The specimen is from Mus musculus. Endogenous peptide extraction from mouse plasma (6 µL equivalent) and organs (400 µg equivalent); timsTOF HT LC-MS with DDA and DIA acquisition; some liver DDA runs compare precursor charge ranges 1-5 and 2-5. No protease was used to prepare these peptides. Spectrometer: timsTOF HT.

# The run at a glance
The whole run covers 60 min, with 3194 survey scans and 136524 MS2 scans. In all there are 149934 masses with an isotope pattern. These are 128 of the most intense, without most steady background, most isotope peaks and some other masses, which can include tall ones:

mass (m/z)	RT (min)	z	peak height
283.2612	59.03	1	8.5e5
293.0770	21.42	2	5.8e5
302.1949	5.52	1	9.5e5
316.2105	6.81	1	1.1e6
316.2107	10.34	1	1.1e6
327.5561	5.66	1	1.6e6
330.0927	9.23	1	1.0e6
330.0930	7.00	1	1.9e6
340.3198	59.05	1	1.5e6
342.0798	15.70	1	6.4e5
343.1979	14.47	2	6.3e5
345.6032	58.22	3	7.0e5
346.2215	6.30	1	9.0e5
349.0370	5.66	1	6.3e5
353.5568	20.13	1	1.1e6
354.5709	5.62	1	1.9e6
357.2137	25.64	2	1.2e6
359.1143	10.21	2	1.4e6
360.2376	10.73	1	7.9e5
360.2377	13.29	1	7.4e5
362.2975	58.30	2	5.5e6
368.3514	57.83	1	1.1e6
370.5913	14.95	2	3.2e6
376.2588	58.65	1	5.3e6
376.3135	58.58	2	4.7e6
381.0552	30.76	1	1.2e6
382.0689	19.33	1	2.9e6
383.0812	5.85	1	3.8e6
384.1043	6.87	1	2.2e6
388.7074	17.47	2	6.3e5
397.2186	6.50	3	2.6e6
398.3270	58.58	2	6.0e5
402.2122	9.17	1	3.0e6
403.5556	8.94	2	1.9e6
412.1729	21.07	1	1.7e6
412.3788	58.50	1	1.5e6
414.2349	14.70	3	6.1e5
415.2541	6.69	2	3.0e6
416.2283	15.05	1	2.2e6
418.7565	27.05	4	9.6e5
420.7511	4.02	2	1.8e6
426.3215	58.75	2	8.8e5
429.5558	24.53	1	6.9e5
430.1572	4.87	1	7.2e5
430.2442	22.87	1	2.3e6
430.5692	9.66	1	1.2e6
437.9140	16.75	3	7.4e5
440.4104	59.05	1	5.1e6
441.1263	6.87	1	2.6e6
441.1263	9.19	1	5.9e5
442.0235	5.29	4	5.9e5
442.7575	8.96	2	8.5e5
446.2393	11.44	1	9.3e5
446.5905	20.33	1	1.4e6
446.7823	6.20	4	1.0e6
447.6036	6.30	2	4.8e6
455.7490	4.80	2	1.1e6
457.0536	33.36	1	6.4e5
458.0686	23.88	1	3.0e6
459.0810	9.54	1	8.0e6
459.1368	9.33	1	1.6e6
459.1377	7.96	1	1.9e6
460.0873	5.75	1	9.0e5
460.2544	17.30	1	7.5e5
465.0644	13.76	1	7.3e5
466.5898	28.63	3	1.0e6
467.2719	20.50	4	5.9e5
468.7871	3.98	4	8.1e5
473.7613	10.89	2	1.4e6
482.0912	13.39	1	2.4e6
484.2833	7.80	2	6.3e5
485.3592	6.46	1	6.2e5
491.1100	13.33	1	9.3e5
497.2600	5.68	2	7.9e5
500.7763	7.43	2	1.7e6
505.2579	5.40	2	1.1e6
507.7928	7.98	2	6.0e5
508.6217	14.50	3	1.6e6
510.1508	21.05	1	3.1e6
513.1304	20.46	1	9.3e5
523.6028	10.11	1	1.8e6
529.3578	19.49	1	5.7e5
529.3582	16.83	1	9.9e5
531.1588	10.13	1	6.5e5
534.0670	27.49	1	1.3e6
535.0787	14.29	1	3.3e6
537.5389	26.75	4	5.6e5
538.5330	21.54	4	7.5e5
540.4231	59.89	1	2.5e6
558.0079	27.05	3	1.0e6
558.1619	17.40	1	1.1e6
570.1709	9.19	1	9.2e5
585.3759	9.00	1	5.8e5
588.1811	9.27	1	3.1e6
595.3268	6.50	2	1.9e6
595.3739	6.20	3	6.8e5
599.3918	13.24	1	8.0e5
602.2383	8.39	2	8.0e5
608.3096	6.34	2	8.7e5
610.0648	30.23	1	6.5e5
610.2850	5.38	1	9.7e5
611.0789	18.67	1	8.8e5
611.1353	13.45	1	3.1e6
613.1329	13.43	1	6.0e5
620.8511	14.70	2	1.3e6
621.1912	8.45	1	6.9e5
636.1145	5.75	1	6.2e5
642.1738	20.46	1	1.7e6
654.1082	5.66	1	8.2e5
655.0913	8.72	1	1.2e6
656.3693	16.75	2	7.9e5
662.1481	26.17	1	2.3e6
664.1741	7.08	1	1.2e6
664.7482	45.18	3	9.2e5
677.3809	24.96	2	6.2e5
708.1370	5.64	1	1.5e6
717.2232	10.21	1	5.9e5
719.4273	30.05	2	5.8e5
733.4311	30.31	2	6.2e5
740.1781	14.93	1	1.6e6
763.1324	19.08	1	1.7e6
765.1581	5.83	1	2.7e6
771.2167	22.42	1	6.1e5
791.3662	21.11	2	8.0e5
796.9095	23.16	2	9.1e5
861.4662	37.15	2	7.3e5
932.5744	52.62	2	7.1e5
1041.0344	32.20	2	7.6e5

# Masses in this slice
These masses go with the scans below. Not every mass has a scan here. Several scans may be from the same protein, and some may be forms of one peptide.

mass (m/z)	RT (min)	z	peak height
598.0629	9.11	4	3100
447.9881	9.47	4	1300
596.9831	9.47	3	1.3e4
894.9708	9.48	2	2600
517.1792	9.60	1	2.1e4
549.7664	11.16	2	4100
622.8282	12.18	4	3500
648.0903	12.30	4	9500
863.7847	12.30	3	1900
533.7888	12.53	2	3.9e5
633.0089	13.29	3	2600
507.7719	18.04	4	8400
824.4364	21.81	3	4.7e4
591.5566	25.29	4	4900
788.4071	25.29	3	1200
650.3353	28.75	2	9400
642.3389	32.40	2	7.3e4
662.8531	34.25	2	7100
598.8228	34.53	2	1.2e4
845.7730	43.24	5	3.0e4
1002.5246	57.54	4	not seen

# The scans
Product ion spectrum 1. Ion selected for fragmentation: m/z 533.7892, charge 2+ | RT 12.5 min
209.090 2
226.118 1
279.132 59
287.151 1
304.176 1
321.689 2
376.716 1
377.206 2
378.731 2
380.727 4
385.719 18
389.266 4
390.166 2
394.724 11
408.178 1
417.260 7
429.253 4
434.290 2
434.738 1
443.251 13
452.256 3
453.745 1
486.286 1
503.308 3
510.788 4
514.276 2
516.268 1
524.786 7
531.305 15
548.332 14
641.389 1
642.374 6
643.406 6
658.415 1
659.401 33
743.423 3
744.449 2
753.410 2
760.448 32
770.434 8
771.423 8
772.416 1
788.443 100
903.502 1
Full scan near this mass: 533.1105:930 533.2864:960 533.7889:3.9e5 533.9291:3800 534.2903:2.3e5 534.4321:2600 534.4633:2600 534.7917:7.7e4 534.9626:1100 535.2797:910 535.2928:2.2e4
Putative peptide: RFLNKEPY
Chance of being right: 99%
Protein: Lysosomal protective protein (Ctsa, P16675)
Annotated peaks: y_2 = 279.132, b_2-NH3 = 287.151, b_2 = 304.176, b_5-NH3++ = 321.689, b_6-H2O++ = 385.719, a_3 = 389.266, y_3-H2O = 390.166, b_6++ = 394.724, y_3 = 408.178, b_3 = 417.260, b_7-NH3++ = 434.738, b_7++ = 443.251, a_4 = 503.308, b_4-NH3 = 514.276, parent-H2O++ = 524.786, b_4 = 531.305, b_5-H2O = 641.389, b_5-NH3 = 642.374, b_5 = 659.401, a_6 = 760.448, b_6-H2O = 770.434, b_6-NH3 = 771.423, b_6 = 788.443

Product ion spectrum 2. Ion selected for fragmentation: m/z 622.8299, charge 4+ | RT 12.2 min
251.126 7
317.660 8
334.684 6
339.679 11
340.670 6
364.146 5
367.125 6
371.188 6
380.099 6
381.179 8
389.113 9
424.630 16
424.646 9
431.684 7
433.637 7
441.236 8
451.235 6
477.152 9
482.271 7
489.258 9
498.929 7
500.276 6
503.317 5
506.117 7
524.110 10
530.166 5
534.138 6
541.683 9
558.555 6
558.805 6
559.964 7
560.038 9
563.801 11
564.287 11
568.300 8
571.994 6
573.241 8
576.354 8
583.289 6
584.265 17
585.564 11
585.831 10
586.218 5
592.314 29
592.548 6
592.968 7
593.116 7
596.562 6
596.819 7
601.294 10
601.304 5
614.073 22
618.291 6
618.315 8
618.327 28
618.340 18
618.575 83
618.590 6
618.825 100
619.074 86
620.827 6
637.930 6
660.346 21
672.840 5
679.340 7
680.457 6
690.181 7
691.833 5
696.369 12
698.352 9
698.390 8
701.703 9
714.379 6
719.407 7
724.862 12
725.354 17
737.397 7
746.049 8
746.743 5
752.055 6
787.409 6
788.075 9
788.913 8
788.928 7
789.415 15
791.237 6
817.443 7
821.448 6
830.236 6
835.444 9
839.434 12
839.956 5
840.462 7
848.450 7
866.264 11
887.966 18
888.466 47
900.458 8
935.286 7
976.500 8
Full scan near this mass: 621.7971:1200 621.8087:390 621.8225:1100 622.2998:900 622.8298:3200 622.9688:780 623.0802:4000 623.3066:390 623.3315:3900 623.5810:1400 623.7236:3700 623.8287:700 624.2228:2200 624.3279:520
Putative peptide: QEKNTLPTKETIEQEKRSEIS
Chance of being right: 99%
Protein: Thymosin beta-10 (Tmsb10, Q6ZWY8)
Annotated peaks: y_19++++ = 558.555, y_19++++ 13C = 558.805, y_14+++ = 559.964, b_5-H2O = 583.289, b_5-NH3 = 584.265, y_15+++ = 592.314, b_5 = 601.294, y_10-NH3++ = 601.304, parent-H2O++++ = 618.327, parent-NH3++++ = 618.575, parent-NH3++++ 13C = 618.825, parent-NH3++++ 13C2 = 619.074, y_11++ = 660.346, b_6-H2O = 696.369, y_18+++ = 701.703, b_6 = 714.379, y_6 = 719.407, y_12++ = 724.862, y_20+++ = 787.409, y_13++ = 788.913, y_14++ = 839.434, y_7 = 848.450, y_15++ = 887.966, y_8 = 976.500

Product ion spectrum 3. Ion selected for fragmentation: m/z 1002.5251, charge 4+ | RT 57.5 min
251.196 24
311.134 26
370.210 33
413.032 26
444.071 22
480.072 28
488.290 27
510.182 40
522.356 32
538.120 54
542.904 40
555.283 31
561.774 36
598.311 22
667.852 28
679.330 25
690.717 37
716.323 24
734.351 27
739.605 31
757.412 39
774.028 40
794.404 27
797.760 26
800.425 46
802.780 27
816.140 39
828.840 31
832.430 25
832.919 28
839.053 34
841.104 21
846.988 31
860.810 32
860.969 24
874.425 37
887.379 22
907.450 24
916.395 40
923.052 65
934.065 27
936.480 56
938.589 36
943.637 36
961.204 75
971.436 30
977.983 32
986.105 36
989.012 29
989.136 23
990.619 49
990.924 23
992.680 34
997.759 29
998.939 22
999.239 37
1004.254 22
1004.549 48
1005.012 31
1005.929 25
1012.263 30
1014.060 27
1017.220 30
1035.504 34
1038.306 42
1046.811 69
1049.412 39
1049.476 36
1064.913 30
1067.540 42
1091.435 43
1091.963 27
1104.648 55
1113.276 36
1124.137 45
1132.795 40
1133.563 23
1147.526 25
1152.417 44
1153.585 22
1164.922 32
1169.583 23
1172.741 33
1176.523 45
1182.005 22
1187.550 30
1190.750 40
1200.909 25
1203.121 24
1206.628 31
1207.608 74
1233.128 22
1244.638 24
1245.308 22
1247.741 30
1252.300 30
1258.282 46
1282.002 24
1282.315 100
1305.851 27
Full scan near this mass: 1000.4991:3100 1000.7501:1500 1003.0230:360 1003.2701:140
Putative peptide: no reliable match

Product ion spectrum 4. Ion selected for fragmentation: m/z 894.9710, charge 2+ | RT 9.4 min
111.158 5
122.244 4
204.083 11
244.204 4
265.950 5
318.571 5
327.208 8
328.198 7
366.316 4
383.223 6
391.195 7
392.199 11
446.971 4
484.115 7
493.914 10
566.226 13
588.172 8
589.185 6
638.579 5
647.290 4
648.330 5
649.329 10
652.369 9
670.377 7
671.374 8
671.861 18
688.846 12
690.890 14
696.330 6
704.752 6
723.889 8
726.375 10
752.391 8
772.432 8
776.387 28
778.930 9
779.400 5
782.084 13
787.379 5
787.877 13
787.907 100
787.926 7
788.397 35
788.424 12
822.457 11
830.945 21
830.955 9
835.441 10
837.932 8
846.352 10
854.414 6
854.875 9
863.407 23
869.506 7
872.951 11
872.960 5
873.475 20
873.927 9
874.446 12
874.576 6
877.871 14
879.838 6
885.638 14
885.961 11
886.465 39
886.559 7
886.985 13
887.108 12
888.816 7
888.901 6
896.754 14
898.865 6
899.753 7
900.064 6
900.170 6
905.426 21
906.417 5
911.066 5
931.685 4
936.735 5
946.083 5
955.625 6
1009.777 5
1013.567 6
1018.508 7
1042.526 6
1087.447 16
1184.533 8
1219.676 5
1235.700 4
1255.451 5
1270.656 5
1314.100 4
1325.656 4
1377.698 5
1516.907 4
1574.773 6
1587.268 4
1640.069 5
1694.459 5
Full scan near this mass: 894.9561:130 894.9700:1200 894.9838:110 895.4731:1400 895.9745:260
Putative peptide: TLPTKETIEQEKRSE
Chance of being right: 99%
Protein: Thymosin beta-10 (Tmsb10, Q6ZWY8)
Annotated peaks: y_3 = 391.195, y_5 = 648.330, b_6-H2O = 652.369, b_6 = 670.377, y_11++ = 688.846, y_6 = 776.387, y_13-NH3++ = 779.400, y_13++ = 787.907, y_14-H2O++ = 835.441, parent-H2O++ = 885.961, parent-NH3++ = 886.465, y_7 = 905.426, b_9 = 1013.567, y_8 = 1018.508, b_11 = 1270.656, y_13 = 1574.773

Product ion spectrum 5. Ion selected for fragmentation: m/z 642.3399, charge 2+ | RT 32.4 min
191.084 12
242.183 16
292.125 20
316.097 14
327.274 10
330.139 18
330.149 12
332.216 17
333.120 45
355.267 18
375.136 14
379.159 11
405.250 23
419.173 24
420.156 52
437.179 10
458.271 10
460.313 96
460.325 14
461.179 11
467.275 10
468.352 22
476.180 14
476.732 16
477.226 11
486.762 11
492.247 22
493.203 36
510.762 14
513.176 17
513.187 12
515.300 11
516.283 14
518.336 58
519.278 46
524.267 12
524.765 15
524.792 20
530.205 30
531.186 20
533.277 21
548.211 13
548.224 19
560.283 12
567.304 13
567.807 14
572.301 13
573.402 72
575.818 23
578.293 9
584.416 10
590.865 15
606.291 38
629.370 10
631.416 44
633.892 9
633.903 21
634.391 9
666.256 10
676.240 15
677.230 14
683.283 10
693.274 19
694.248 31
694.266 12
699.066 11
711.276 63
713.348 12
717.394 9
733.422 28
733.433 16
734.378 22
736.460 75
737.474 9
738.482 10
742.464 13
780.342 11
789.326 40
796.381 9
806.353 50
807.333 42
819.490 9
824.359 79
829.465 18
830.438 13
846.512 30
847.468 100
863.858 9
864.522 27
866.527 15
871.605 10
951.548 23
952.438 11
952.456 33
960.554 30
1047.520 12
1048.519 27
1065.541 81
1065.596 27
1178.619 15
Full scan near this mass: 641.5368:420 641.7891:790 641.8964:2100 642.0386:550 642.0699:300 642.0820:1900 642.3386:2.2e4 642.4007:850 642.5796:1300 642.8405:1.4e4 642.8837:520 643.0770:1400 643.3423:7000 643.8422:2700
Putative peptide: SMNSQYLKLLS
Chance of being right: 99%
Protein: Lysosomal protective protein (Ctsa, P16675)
Annotated peaks: a_2 = 191.084, b_3-NH3 = 316.097, NSQ internal = 330.139, y_3 = 332.216, b_3 = 333.120, SQY internal = 379.159, YLK internal = 405.250, b_4 = 420.156, y_4 = 460.313, MNSQ internal = 461.179, y_8-H2O++ = 467.275, LKLL internal = 468.352, b_8++ = 476.732, SQYL internal = 492.247, NSQY internal = 493.203, YLKL internal = 518.336, b_9-H2O++ = 524.267, b_9-NH3++ = 524.765, y_9-NH3++ = 524.792, b_5-H2O = 530.205, b_5-NH3 = 531.186, b_9++ = 533.277, b_5 = 548.211, y_5 = 573.402, a_6 = 683.283, b_6-H2O = 693.274, b_6-NH3 = 694.248, b_6 = 711.276, y_6 = 736.460, b_7-H2O = 806.353, b_7-NH3 = 807.333, b_7 = 824.359, y_7-H2O = 846.512, y_7 = 864.522, y_8 = 951.548, b_8 = 952.456, b_9-H2O = 1047.520, b_9-NH3 = 1048.519, b_9 = 1065.541, y_9 = 1065.596, b_10 = 1178.619

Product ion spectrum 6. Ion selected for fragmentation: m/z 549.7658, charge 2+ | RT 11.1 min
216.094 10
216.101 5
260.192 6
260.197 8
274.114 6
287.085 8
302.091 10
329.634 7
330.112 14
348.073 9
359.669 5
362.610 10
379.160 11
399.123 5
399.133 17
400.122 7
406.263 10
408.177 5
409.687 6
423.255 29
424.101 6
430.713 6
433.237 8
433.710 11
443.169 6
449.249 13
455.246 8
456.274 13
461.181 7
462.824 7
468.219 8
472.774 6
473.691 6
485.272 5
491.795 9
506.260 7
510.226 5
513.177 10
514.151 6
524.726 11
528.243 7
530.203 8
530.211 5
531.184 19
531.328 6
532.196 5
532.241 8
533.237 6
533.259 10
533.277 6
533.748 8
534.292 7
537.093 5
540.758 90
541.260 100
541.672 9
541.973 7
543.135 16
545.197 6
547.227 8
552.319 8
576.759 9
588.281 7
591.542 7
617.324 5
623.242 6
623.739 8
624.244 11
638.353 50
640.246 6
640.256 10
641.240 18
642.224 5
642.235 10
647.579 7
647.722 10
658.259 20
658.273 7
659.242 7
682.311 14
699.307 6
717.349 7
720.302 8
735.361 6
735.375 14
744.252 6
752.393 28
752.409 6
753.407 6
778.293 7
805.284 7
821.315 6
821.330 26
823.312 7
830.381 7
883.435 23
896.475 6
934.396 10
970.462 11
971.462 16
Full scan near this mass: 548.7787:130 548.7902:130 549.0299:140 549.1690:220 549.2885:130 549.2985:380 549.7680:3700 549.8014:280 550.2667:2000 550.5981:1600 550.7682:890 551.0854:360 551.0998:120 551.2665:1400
Putative peptide: QSMNSQYLK
Chance of being right: 99%
Protein: Lysosomal protective protein (Ctsa, P16675)
Annotated peaks: b_2 = 216.101, y_2 = 260.197, b_3-NH3 = 330.112, SQY internal = 379.160, y_3 = 423.255, y_7-NH3++ = 433.710, b_4-H2O = 443.169, b_4 = 461.181, b_5-H2O = 530.203, b_5-NH3 = 531.184, y_4-NH3 = 534.292, parent-H2O++ = 540.758, parent-NH3++ = 541.260, y_5 = 638.353, b_6-H2O = 658.259, b_6-NH3 = 659.242, y_6-NH3 = 735.361, y_6 = 752.393, b_7-H2O = 821.330, y_7 = 883.435, b_8-H2O = 934.396, y_8 = 970.462

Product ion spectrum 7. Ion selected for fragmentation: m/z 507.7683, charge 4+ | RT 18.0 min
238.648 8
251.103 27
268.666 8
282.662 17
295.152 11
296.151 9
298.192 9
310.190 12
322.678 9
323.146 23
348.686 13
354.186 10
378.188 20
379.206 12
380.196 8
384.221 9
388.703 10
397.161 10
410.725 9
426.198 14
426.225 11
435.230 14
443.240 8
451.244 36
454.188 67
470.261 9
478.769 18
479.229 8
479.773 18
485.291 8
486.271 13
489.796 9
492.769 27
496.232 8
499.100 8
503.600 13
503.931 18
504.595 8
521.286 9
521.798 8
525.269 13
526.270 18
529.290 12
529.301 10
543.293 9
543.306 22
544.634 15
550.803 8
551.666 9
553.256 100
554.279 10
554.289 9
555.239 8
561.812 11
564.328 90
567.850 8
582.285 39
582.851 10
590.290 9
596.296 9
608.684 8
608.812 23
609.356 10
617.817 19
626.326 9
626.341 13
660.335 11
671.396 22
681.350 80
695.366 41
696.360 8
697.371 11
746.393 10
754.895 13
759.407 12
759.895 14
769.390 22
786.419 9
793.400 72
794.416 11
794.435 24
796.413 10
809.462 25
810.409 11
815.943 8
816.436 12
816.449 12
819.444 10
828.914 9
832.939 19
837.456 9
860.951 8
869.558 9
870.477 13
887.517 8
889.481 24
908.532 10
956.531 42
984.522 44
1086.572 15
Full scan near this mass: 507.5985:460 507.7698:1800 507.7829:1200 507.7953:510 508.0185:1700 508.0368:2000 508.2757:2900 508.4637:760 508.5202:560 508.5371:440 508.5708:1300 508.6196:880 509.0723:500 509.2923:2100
Putative peptide: IKGAGHMVPTDKPRAAFTM
Chance of being right: 99%
Protein: Lysosomal protective protein (Ctsa, P16675)
Annotated peaks: y_2 = 251.103, b_6++ = 282.662, GAGH internal = 323.146, PRAAF internal = 543.306, b_11++ = 554.289, b_6 = 564.328, y_17+++ = 596.296, y_11-H2O++ = 608.812, y_11++ = 617.817, b_7 = 695.366, y_6 = 696.360, y_7 = 793.400, b_8 = 794.435, b_16++ = 815.943, b_16++ 13C = 816.449, b_17++ = 889.481

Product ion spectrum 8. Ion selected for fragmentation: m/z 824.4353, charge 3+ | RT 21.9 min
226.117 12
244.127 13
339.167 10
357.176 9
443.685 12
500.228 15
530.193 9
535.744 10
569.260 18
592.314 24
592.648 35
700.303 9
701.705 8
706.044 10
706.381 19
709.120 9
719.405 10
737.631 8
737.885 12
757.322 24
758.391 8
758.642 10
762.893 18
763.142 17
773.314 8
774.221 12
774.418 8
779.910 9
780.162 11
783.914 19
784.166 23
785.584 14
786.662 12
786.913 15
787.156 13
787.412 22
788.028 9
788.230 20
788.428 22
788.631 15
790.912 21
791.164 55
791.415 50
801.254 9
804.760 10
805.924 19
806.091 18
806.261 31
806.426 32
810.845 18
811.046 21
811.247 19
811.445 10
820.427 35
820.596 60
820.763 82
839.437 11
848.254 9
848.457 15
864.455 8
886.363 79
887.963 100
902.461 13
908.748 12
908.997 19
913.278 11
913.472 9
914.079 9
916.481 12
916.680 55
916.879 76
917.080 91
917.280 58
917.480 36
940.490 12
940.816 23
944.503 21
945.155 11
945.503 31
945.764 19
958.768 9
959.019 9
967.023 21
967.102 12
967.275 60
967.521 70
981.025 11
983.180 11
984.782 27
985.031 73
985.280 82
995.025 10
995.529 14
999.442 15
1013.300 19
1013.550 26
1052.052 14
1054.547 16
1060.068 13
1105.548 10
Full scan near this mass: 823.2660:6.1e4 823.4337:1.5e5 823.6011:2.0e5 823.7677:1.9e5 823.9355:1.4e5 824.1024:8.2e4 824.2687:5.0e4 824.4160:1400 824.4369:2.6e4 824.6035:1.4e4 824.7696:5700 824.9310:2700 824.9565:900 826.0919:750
Relative to scan 2, this peptide measures about 17.01 Da lighter. Shared peaks include scan 2's y_6, y_14++, y_15++, y_18+++ and y_20+++.
Putative peptide: (-17.03)-QEKNTLPTKETIEQEKRSEIS
Chance of being right: 90%
Protein: Thymosin beta-10 (Tmsb10, Q6ZWY8)
Annotated peaks: y_18+++ = 701.705, y_6 = 719.405, y_13-H2O++ = 779.910, y_20+++ = 787.412, y_14++ = 839.437, y_15++ = 887.963, y_16++ = 944.503, y_17++ = 995.025, y_17++ 13C = 995.529, y_18++ = 1052.052, y_9 = 1105.548

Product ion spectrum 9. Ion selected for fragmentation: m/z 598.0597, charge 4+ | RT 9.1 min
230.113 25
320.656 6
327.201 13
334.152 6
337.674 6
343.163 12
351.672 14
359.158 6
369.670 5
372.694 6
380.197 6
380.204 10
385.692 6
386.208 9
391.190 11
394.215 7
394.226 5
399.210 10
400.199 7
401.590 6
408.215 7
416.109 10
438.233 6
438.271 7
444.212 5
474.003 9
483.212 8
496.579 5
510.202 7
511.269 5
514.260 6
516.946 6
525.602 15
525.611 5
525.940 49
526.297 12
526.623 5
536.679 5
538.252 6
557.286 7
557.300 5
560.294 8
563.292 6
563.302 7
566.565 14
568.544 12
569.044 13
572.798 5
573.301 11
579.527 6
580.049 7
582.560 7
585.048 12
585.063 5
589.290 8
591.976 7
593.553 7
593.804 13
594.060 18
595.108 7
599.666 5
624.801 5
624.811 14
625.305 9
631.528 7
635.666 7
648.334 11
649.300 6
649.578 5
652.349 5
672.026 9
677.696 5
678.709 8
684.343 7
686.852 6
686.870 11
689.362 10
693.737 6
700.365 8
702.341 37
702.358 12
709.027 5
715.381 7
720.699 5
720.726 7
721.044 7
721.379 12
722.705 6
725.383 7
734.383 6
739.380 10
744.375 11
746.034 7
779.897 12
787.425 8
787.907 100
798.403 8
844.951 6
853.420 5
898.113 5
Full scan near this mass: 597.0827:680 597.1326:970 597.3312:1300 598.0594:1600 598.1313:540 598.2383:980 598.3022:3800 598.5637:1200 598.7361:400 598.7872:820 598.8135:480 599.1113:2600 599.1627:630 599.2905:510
Compared with scan 4, the neutral mass is about 600.28 Da heavier. The peaks in common include scan 4's y_3, y_5 and y_13++.
Putative peptide: TQEKNTLPTKETIEQEKRSE
Chance of being right: 90%
Protein: Thymosin beta-10 (Tmsb10, Q6ZWY8)
Annotated peaks: b_2 = 230.113, PTK internal = 327.201, b_6-NH3++ = 343.163, b_6++ = 351.672, b_3 = 359.158, y_3 = 391.190, b_7-H2O++ = 399.210, b_7++ = 408.215, y_7-H2O++ = 444.212, y_13+++ = 525.602, y_9++ = 560.294, y_14+++ = 563.302, y_19++++ = 572.798, parent-H2O++++ = 593.553, parent-NH3++++ = 593.804, parent-NH3++++ 13C = 594.060, y_10++ = 624.811, y_5 = 648.334, y_17+++ = 677.696, b_6-H2O = 684.343, b_6 = 702.341, y_18+++ = 720.699, b_13-NH3++ = 734.383, y_12++ = 739.380, y_13++ = 787.907, b_7-NH3 = 798.403

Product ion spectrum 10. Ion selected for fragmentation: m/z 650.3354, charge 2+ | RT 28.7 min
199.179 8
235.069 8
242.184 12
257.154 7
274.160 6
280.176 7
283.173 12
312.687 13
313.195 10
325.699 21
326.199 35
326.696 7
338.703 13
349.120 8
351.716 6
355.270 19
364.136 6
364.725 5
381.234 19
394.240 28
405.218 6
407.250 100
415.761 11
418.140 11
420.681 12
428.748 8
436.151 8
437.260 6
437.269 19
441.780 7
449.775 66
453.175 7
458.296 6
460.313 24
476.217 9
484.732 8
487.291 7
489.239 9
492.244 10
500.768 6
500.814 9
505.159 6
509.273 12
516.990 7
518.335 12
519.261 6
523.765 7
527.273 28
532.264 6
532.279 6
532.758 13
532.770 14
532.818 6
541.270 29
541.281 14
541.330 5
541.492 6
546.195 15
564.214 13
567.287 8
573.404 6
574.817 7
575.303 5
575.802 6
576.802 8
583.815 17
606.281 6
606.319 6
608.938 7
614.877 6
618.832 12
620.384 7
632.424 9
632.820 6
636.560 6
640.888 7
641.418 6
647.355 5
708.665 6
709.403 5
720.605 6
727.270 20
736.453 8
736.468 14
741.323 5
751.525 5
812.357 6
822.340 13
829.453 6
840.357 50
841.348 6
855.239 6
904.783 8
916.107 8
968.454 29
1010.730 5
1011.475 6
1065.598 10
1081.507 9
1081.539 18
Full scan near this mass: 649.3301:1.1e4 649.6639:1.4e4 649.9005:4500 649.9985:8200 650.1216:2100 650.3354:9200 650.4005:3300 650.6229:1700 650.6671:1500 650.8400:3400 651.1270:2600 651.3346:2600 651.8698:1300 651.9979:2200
Relative to scan 5, the neutral mass is about 15.99 Da heavier. Shared peaks include scan 5's y_4, y_5, y_6 and y_9. Moved by the same mass: that scan's b_3 to 349.120, b_4 to 436.151, b_5 to 564.214, b_6 to 727.270, b_7 to 840.357.
Putative peptide: SM(+15.99)NSQYLKLLS
Chance of being right: 99%
Protein: Lysosomal protective protein (Ctsa, P16675)
Annotated peaks: b_3 = 349.120, LKL internal = 355.270, QYL internal = 405.218, b_4-H2O = 418.140, b_4 = 436.151, y_4 = 460.313, b_8-NH3++ = 476.217, b_8++ = 484.732, SQYL internal = 492.244, YLKL internal = 518.335, b_9-H2O++ = 532.264, b_9-NH3++ = 532.758, b_9++ = 541.270, b_5-H2O = 546.195, b_5 = 564.214, y_5 = 573.404, b_6 = 727.270, y_6 = 736.468, b_7-H2O = 822.340, b_7 = 840.357, b_8 = 968.454, y_9 = 1065.598, b_9 = 1081.539

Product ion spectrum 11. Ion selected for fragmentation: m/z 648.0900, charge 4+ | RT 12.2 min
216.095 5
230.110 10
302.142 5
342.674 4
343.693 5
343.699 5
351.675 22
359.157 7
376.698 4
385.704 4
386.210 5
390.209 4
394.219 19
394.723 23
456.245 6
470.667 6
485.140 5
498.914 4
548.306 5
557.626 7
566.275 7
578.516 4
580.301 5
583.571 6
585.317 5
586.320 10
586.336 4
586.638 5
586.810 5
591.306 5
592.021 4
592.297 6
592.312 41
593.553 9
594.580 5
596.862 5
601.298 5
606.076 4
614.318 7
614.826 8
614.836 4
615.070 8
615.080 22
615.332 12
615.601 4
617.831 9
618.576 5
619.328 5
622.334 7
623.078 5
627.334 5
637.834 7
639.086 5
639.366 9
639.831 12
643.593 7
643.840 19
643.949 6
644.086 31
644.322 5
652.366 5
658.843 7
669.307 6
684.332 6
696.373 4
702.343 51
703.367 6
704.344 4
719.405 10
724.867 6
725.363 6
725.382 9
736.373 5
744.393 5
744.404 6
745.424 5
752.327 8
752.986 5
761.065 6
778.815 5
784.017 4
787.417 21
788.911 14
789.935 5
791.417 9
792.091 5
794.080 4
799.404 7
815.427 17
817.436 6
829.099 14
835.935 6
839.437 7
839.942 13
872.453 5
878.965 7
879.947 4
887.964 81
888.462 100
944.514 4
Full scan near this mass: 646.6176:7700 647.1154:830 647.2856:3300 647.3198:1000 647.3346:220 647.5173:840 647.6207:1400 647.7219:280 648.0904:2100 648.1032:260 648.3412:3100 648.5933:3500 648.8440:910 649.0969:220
Relative to scan 2, this peptide measures about 101.04 Da heavier. Shared peaks include scan 2's y_6, y_12++, y_13++, y_14++, y_15++, y_15+++ and y_20+++. Moved by the same mass: that scan's b_5 to 702.343 (b_6 here), b_6 to 815.427 (b_7 here).
Putative peptide: TQEKNTLPTKETIEQEKRSEIS
Chance of being right: 90%
Protein: Thymosin beta-10 (Tmsb10, Q6ZWY8)
Annotated peaks: b_6++ = 351.675, b_3 = 359.157, PTKE internal = 456.245, y_5 = 591.306, y_15+++ = 592.312, b_5 = 601.298, parent-H2O++++ = 643.593, parent-NH3++++ = 643.840, parent-NH3++++ 13C = 644.086, b_6-H2O = 684.332, b_6 = 702.343, y_6 = 719.405, y_12++ = 724.867, y_12++ 13C = 725.363, y_19+++ = 744.404, y_20+++ = 787.417, y_13++ = 788.911, b_7 = 815.427, y_14++ = 839.437, y_14++ 13C = 839.942, y_15-H2O++ = 878.965, y_15++ = 887.964, y_15++ 13C = 888.462, y_16++ = 944.514

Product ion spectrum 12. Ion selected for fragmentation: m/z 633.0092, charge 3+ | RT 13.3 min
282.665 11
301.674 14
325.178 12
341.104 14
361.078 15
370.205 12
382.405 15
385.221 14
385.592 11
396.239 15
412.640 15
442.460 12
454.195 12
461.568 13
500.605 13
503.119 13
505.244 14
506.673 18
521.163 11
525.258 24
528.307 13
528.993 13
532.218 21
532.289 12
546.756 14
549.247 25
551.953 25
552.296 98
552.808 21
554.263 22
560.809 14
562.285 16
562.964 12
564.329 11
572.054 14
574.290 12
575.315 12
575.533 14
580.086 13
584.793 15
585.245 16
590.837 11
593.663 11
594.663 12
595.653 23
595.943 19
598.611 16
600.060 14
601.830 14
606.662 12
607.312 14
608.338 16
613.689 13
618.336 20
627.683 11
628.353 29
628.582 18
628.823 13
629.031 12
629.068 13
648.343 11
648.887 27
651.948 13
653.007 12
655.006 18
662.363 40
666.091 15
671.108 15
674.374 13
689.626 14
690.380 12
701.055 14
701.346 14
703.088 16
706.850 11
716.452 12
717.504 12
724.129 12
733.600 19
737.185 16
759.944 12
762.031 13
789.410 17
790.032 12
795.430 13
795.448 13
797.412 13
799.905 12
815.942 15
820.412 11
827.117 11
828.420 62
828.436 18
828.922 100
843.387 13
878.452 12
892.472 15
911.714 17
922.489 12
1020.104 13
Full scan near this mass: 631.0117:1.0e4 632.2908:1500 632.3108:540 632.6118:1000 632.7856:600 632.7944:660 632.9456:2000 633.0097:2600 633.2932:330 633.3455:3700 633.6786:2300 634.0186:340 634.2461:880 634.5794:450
Compared with scan 7, this peptide measures about 131.04 Da lighter. Shared peaks include scan 7's b_6, b_6++ and b_16++. Shifted by that mass, divided by the ion's charge: scan 7's y_7 to 662.363 (y_6 here), y_11++ to 552.296 (y_10++ here).
Putative peptide: IKGAGHMVPTDKPRAAFT
Chance of being right: 90%
Protein: Lysosomal protective protein (Ctsa, P16675)
Annotated peaks: b_6++ = 282.665, y_10++ = 552.296, b_6 = 564.329, y_11++ = 601.830, b_12++ = 618.336, y_6 = 662.363, y_15++ = 799.905, b_16++ = 815.942, y_16++ = 828.420, y_16++ 13C = 828.922, y_17++ = 892.472

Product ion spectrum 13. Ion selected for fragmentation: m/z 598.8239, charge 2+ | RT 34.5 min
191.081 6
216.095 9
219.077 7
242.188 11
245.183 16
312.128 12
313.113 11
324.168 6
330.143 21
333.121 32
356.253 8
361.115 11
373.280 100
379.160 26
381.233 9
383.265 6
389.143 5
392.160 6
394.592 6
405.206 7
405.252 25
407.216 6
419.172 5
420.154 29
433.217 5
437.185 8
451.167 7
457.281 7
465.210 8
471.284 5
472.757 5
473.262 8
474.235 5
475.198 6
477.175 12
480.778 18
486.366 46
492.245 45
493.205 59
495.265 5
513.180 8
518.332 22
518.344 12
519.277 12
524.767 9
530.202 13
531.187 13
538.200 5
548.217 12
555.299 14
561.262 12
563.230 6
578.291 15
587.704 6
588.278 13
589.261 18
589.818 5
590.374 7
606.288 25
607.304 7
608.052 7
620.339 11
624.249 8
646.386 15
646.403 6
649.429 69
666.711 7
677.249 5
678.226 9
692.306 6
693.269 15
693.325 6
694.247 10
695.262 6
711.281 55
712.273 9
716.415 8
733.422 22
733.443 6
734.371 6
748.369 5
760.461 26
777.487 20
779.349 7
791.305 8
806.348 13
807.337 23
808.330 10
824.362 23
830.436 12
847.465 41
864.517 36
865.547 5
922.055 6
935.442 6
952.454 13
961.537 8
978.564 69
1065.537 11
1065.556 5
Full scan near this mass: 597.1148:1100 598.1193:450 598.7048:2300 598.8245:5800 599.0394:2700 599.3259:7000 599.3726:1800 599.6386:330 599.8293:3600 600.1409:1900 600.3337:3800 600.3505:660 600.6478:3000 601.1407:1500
Against scan 5, the neutral mass is about 87.03 Da lighter. Recurring here: scan 5's b_3, b_4, b_5, b_6, b_7, b_8 and b_9. Shifted by that mass: that scan's y_3 to 245.183 (y_2 here), y_4 to 373.280 (y_3 here), y_5 to 486.366 (y_4 here), y_6 to 649.429 (y_5 here), y_7 to 777.487 (y_6 here).
Putative peptide: SMNSQYLKLL
Chance of being right: 99%
Protein: Lysosomal protective protein (Ctsa, P16675)
Annotated peaks: a_2 = 191.081, b_2 = 219.077, LK internal = 242.188, y_2 = 245.183, NSQ-H2O internal = 312.128, NSQ internal = 330.143, b_3 = 333.121, y_3-NH3 = 356.253, y_3 = 373.280, SQY internal = 379.160, a_4 = 392.160, YLK internal = 405.252, b_4 = 420.154, y_8-H2O++ = 480.778, y_4 = 486.366, SQYL internal = 492.245, NSQY internal = 493.205, YLKL internal = 518.332, b_9-NH3++ = 524.767, b_5-H2O = 530.202, b_5-NH3 = 531.187, b_5 = 548.217, y_9++ = 555.299, parent-H2O++ = 589.818, y_5 = 649.429, b_6-H2O = 693.269, b_6-NH3 = 694.247, b_6 = 711.281, y_6-NH3 = 760.461, y_6 = 777.487, b_7-H2O = 806.348, b_7-NH3 = 807.337, b_7 = 824.362, y_7 = 864.517, b_8-NH3 = 935.442, b_8 = 952.454, y_8-NH3 = 961.537, y_8 = 978.564, b_9 = 1065.537

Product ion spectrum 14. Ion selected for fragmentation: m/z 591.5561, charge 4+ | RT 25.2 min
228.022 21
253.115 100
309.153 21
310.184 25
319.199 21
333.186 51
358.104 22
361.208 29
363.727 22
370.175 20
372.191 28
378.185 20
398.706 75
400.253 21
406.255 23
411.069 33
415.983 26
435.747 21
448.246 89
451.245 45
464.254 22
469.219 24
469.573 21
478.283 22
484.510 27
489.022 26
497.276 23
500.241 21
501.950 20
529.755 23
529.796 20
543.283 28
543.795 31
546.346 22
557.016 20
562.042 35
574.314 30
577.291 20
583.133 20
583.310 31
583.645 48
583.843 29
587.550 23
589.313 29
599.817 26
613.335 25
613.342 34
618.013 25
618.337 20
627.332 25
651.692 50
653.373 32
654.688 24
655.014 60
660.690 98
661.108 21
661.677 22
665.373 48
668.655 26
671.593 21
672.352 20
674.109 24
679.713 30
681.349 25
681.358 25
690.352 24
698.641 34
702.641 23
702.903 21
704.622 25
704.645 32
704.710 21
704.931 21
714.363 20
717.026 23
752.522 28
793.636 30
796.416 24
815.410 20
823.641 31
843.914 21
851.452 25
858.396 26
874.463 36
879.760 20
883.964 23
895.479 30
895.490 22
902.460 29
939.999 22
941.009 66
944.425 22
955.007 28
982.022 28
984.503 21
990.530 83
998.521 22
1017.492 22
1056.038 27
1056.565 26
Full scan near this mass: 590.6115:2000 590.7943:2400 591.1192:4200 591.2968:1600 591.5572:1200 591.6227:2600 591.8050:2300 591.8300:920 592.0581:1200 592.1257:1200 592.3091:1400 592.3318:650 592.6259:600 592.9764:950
Putative peptide: TIKGAGHMVPTDKPRAAFTMFS
Chance of being right: 90%
Protein: Lysosomal protective protein (Ctsa, P16675)
Annotated peaks: y_2 = 253.115, b_7++ = 333.186, b_8++ = 398.706, b_4 = 400.253, b_9++ = 448.246, b_19+++ = 660.690, b_7 = 665.373, y_20+++ = 717.026, b_8 = 796.416, b_9 = 895.479, b_18++ = 939.999, b_19-NH3++ = 982.022, b_19++ = 990.530, b_20++ = 1056.038

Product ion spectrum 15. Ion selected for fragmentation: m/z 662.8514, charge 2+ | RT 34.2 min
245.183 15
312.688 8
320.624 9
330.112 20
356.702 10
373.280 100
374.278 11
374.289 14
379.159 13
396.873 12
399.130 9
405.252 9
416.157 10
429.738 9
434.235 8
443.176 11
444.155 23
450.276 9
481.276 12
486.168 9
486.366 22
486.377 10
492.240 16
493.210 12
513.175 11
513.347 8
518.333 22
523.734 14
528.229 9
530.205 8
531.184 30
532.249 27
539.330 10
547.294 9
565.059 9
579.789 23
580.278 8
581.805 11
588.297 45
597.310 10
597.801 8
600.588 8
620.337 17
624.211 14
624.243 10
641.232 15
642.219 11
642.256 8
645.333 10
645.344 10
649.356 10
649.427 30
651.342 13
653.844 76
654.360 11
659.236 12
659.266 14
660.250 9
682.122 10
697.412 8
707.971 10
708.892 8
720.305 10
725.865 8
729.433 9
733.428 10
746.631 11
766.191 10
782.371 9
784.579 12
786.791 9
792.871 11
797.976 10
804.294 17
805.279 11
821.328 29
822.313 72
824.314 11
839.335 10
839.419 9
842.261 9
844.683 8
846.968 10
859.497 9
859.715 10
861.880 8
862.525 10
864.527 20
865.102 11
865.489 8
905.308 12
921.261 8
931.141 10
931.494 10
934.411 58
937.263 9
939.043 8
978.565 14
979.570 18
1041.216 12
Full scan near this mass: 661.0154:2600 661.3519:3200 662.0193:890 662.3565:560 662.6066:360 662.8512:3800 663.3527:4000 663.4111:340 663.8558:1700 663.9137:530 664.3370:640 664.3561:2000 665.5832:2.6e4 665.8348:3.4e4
Relative to scan 13, this peptide measures about 128.06 Da heavier. Recurring here: that scan's y_2, y_3, y_4, y_5, y_7 and y_8. Moved by the same mass: that scan's b_6 to 839.335 (b_7 here).
Putative peptide: QSMNSQYLKLL
Chance of being right: 99%
Protein: Lysosomal protective protein (Ctsa, P16675)
Annotated peaks: y_2 = 245.183, b_3-NH3 = 330.112, y_3 = 373.280, SQY internal = 379.159, YLK internal = 405.252, b_4-H2O = 443.176, b_4-NH3 = 444.155, y_8-NH3++ = 481.276, y_4 = 486.366, YLKL internal = 518.333, b_5-H2O = 530.205, b_5-NH3 = 531.184, b_9-NH3++ = 532.249, b_10-H2O++ = 588.297, b_10++ = 597.310, y_5 = 649.427, parent-H2O++ = 653.844, b_6-NH3 = 659.236, b_7-H2O = 821.328, b_7-NH3 = 822.313, b_7 = 839.335, y_7 = 864.527, b_8-H2O = 934.411, y_8 = 978.565

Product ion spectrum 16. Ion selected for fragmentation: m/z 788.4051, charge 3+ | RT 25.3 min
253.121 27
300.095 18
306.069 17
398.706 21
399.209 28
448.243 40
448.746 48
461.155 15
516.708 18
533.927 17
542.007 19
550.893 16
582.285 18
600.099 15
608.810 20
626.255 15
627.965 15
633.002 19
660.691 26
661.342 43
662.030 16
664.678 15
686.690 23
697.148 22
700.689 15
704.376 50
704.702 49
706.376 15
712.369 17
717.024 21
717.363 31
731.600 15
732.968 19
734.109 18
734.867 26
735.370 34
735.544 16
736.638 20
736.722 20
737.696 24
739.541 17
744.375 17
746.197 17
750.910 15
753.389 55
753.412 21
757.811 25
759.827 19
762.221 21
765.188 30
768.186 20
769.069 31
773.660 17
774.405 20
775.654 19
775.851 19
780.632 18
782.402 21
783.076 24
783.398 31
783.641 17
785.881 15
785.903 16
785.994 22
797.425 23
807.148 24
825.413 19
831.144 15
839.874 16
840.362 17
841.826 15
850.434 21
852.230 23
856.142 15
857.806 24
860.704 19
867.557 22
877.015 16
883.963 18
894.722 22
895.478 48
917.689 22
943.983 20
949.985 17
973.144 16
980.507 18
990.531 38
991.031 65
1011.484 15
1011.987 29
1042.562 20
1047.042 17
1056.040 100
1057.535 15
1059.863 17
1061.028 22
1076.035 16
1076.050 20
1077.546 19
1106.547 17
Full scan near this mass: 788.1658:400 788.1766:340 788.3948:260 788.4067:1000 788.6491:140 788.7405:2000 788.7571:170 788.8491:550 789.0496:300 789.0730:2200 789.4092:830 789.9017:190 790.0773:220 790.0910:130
The same neutral mass as scan 14, at another charge and at about the same time. Recurring here: that scan's b_8++, b_9, b_9++, b_19++, b_20++, y_2 and y_20+++.
Putative peptide: TIKGAGHMVPTDKPRAAFTMFS
Chance of being right: 60%
Protein: Lysosomal protective protein (Ctsa, P16675), if the peptide is right
Annotated peaks: y_2 = 253.121, b_8++ = 398.706, b_9++ = 448.243, y_20+++ = 717.024, y_20+++ 13C = 717.363, y_13++ = 734.867, y_13++ 13C = 735.370, parent-H2O+++ = 782.402, b_9 = 895.478, b_19++ = 990.531, b_19++ 13C = 991.031, b_20-H2O++ = 1047.042, b_20++ = 1056.040

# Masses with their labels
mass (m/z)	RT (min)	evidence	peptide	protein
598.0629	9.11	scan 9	TQEKNTLPTKETIEQEKRSE	Tmsb10
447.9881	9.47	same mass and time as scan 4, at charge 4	TLPTKETIEQEKRSE	Tmsb10
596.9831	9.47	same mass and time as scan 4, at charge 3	TLPTKETIEQEKRSE	Tmsb10
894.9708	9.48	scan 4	TLPTKETIEQEKRSE	Tmsb10
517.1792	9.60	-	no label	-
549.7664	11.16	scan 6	QSMNSQYLK	Ctsa
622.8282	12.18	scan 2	QEKNTLPTKETIEQEKRSEIS	Tmsb10
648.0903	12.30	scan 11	TQEKNTLPTKETIEQEKRSEIS	Tmsb10
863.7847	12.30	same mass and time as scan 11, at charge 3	TQEKNTLPTKETIEQEKRSEIS	Tmsb10
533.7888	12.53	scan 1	RFLNKEPY	Ctsa
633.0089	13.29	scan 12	IKGAGHMVPTDKPRAAFT	Ctsa
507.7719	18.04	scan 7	IKGAGHMVPTDKPRAAFTM	Ctsa
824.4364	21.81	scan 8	(-17.03)-QEKNTLPTKETIEQEKRSEIS	Tmsb10
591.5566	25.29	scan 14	TIKGAGHMVPTDKPRAAFTMFS	Ctsa
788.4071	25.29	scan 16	TIKGAGHMVPTDKPRAAFTMFS (uncertain)	Ctsa, if the peptide is right
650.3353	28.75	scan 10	SM(+15.99)NSQYLKLLS	Ctsa
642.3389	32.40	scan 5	SMNSQYLKLLS	Ctsa
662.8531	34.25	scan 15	QSMNSQYLKLL	Ctsa
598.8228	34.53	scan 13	SMNSQYLKLL	Ctsa
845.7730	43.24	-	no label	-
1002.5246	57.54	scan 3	no label	-

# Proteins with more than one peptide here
- Scans 1, 5, 6, 7, 10, 12, 13, 14 and 15: 8 peptides of Lysosomal protective protein (Ctsa, P16675). These scans cover residues 369-380 and 445-474 of its 474 residues. Scan 16 may belong here too.
- Scans 2, 4, 8, 9 and 11: 4 peptides of Thymosin beta-10 (Tmsb10, Q6ZWY8). These scans cover residues 23-44 of its 44 residues.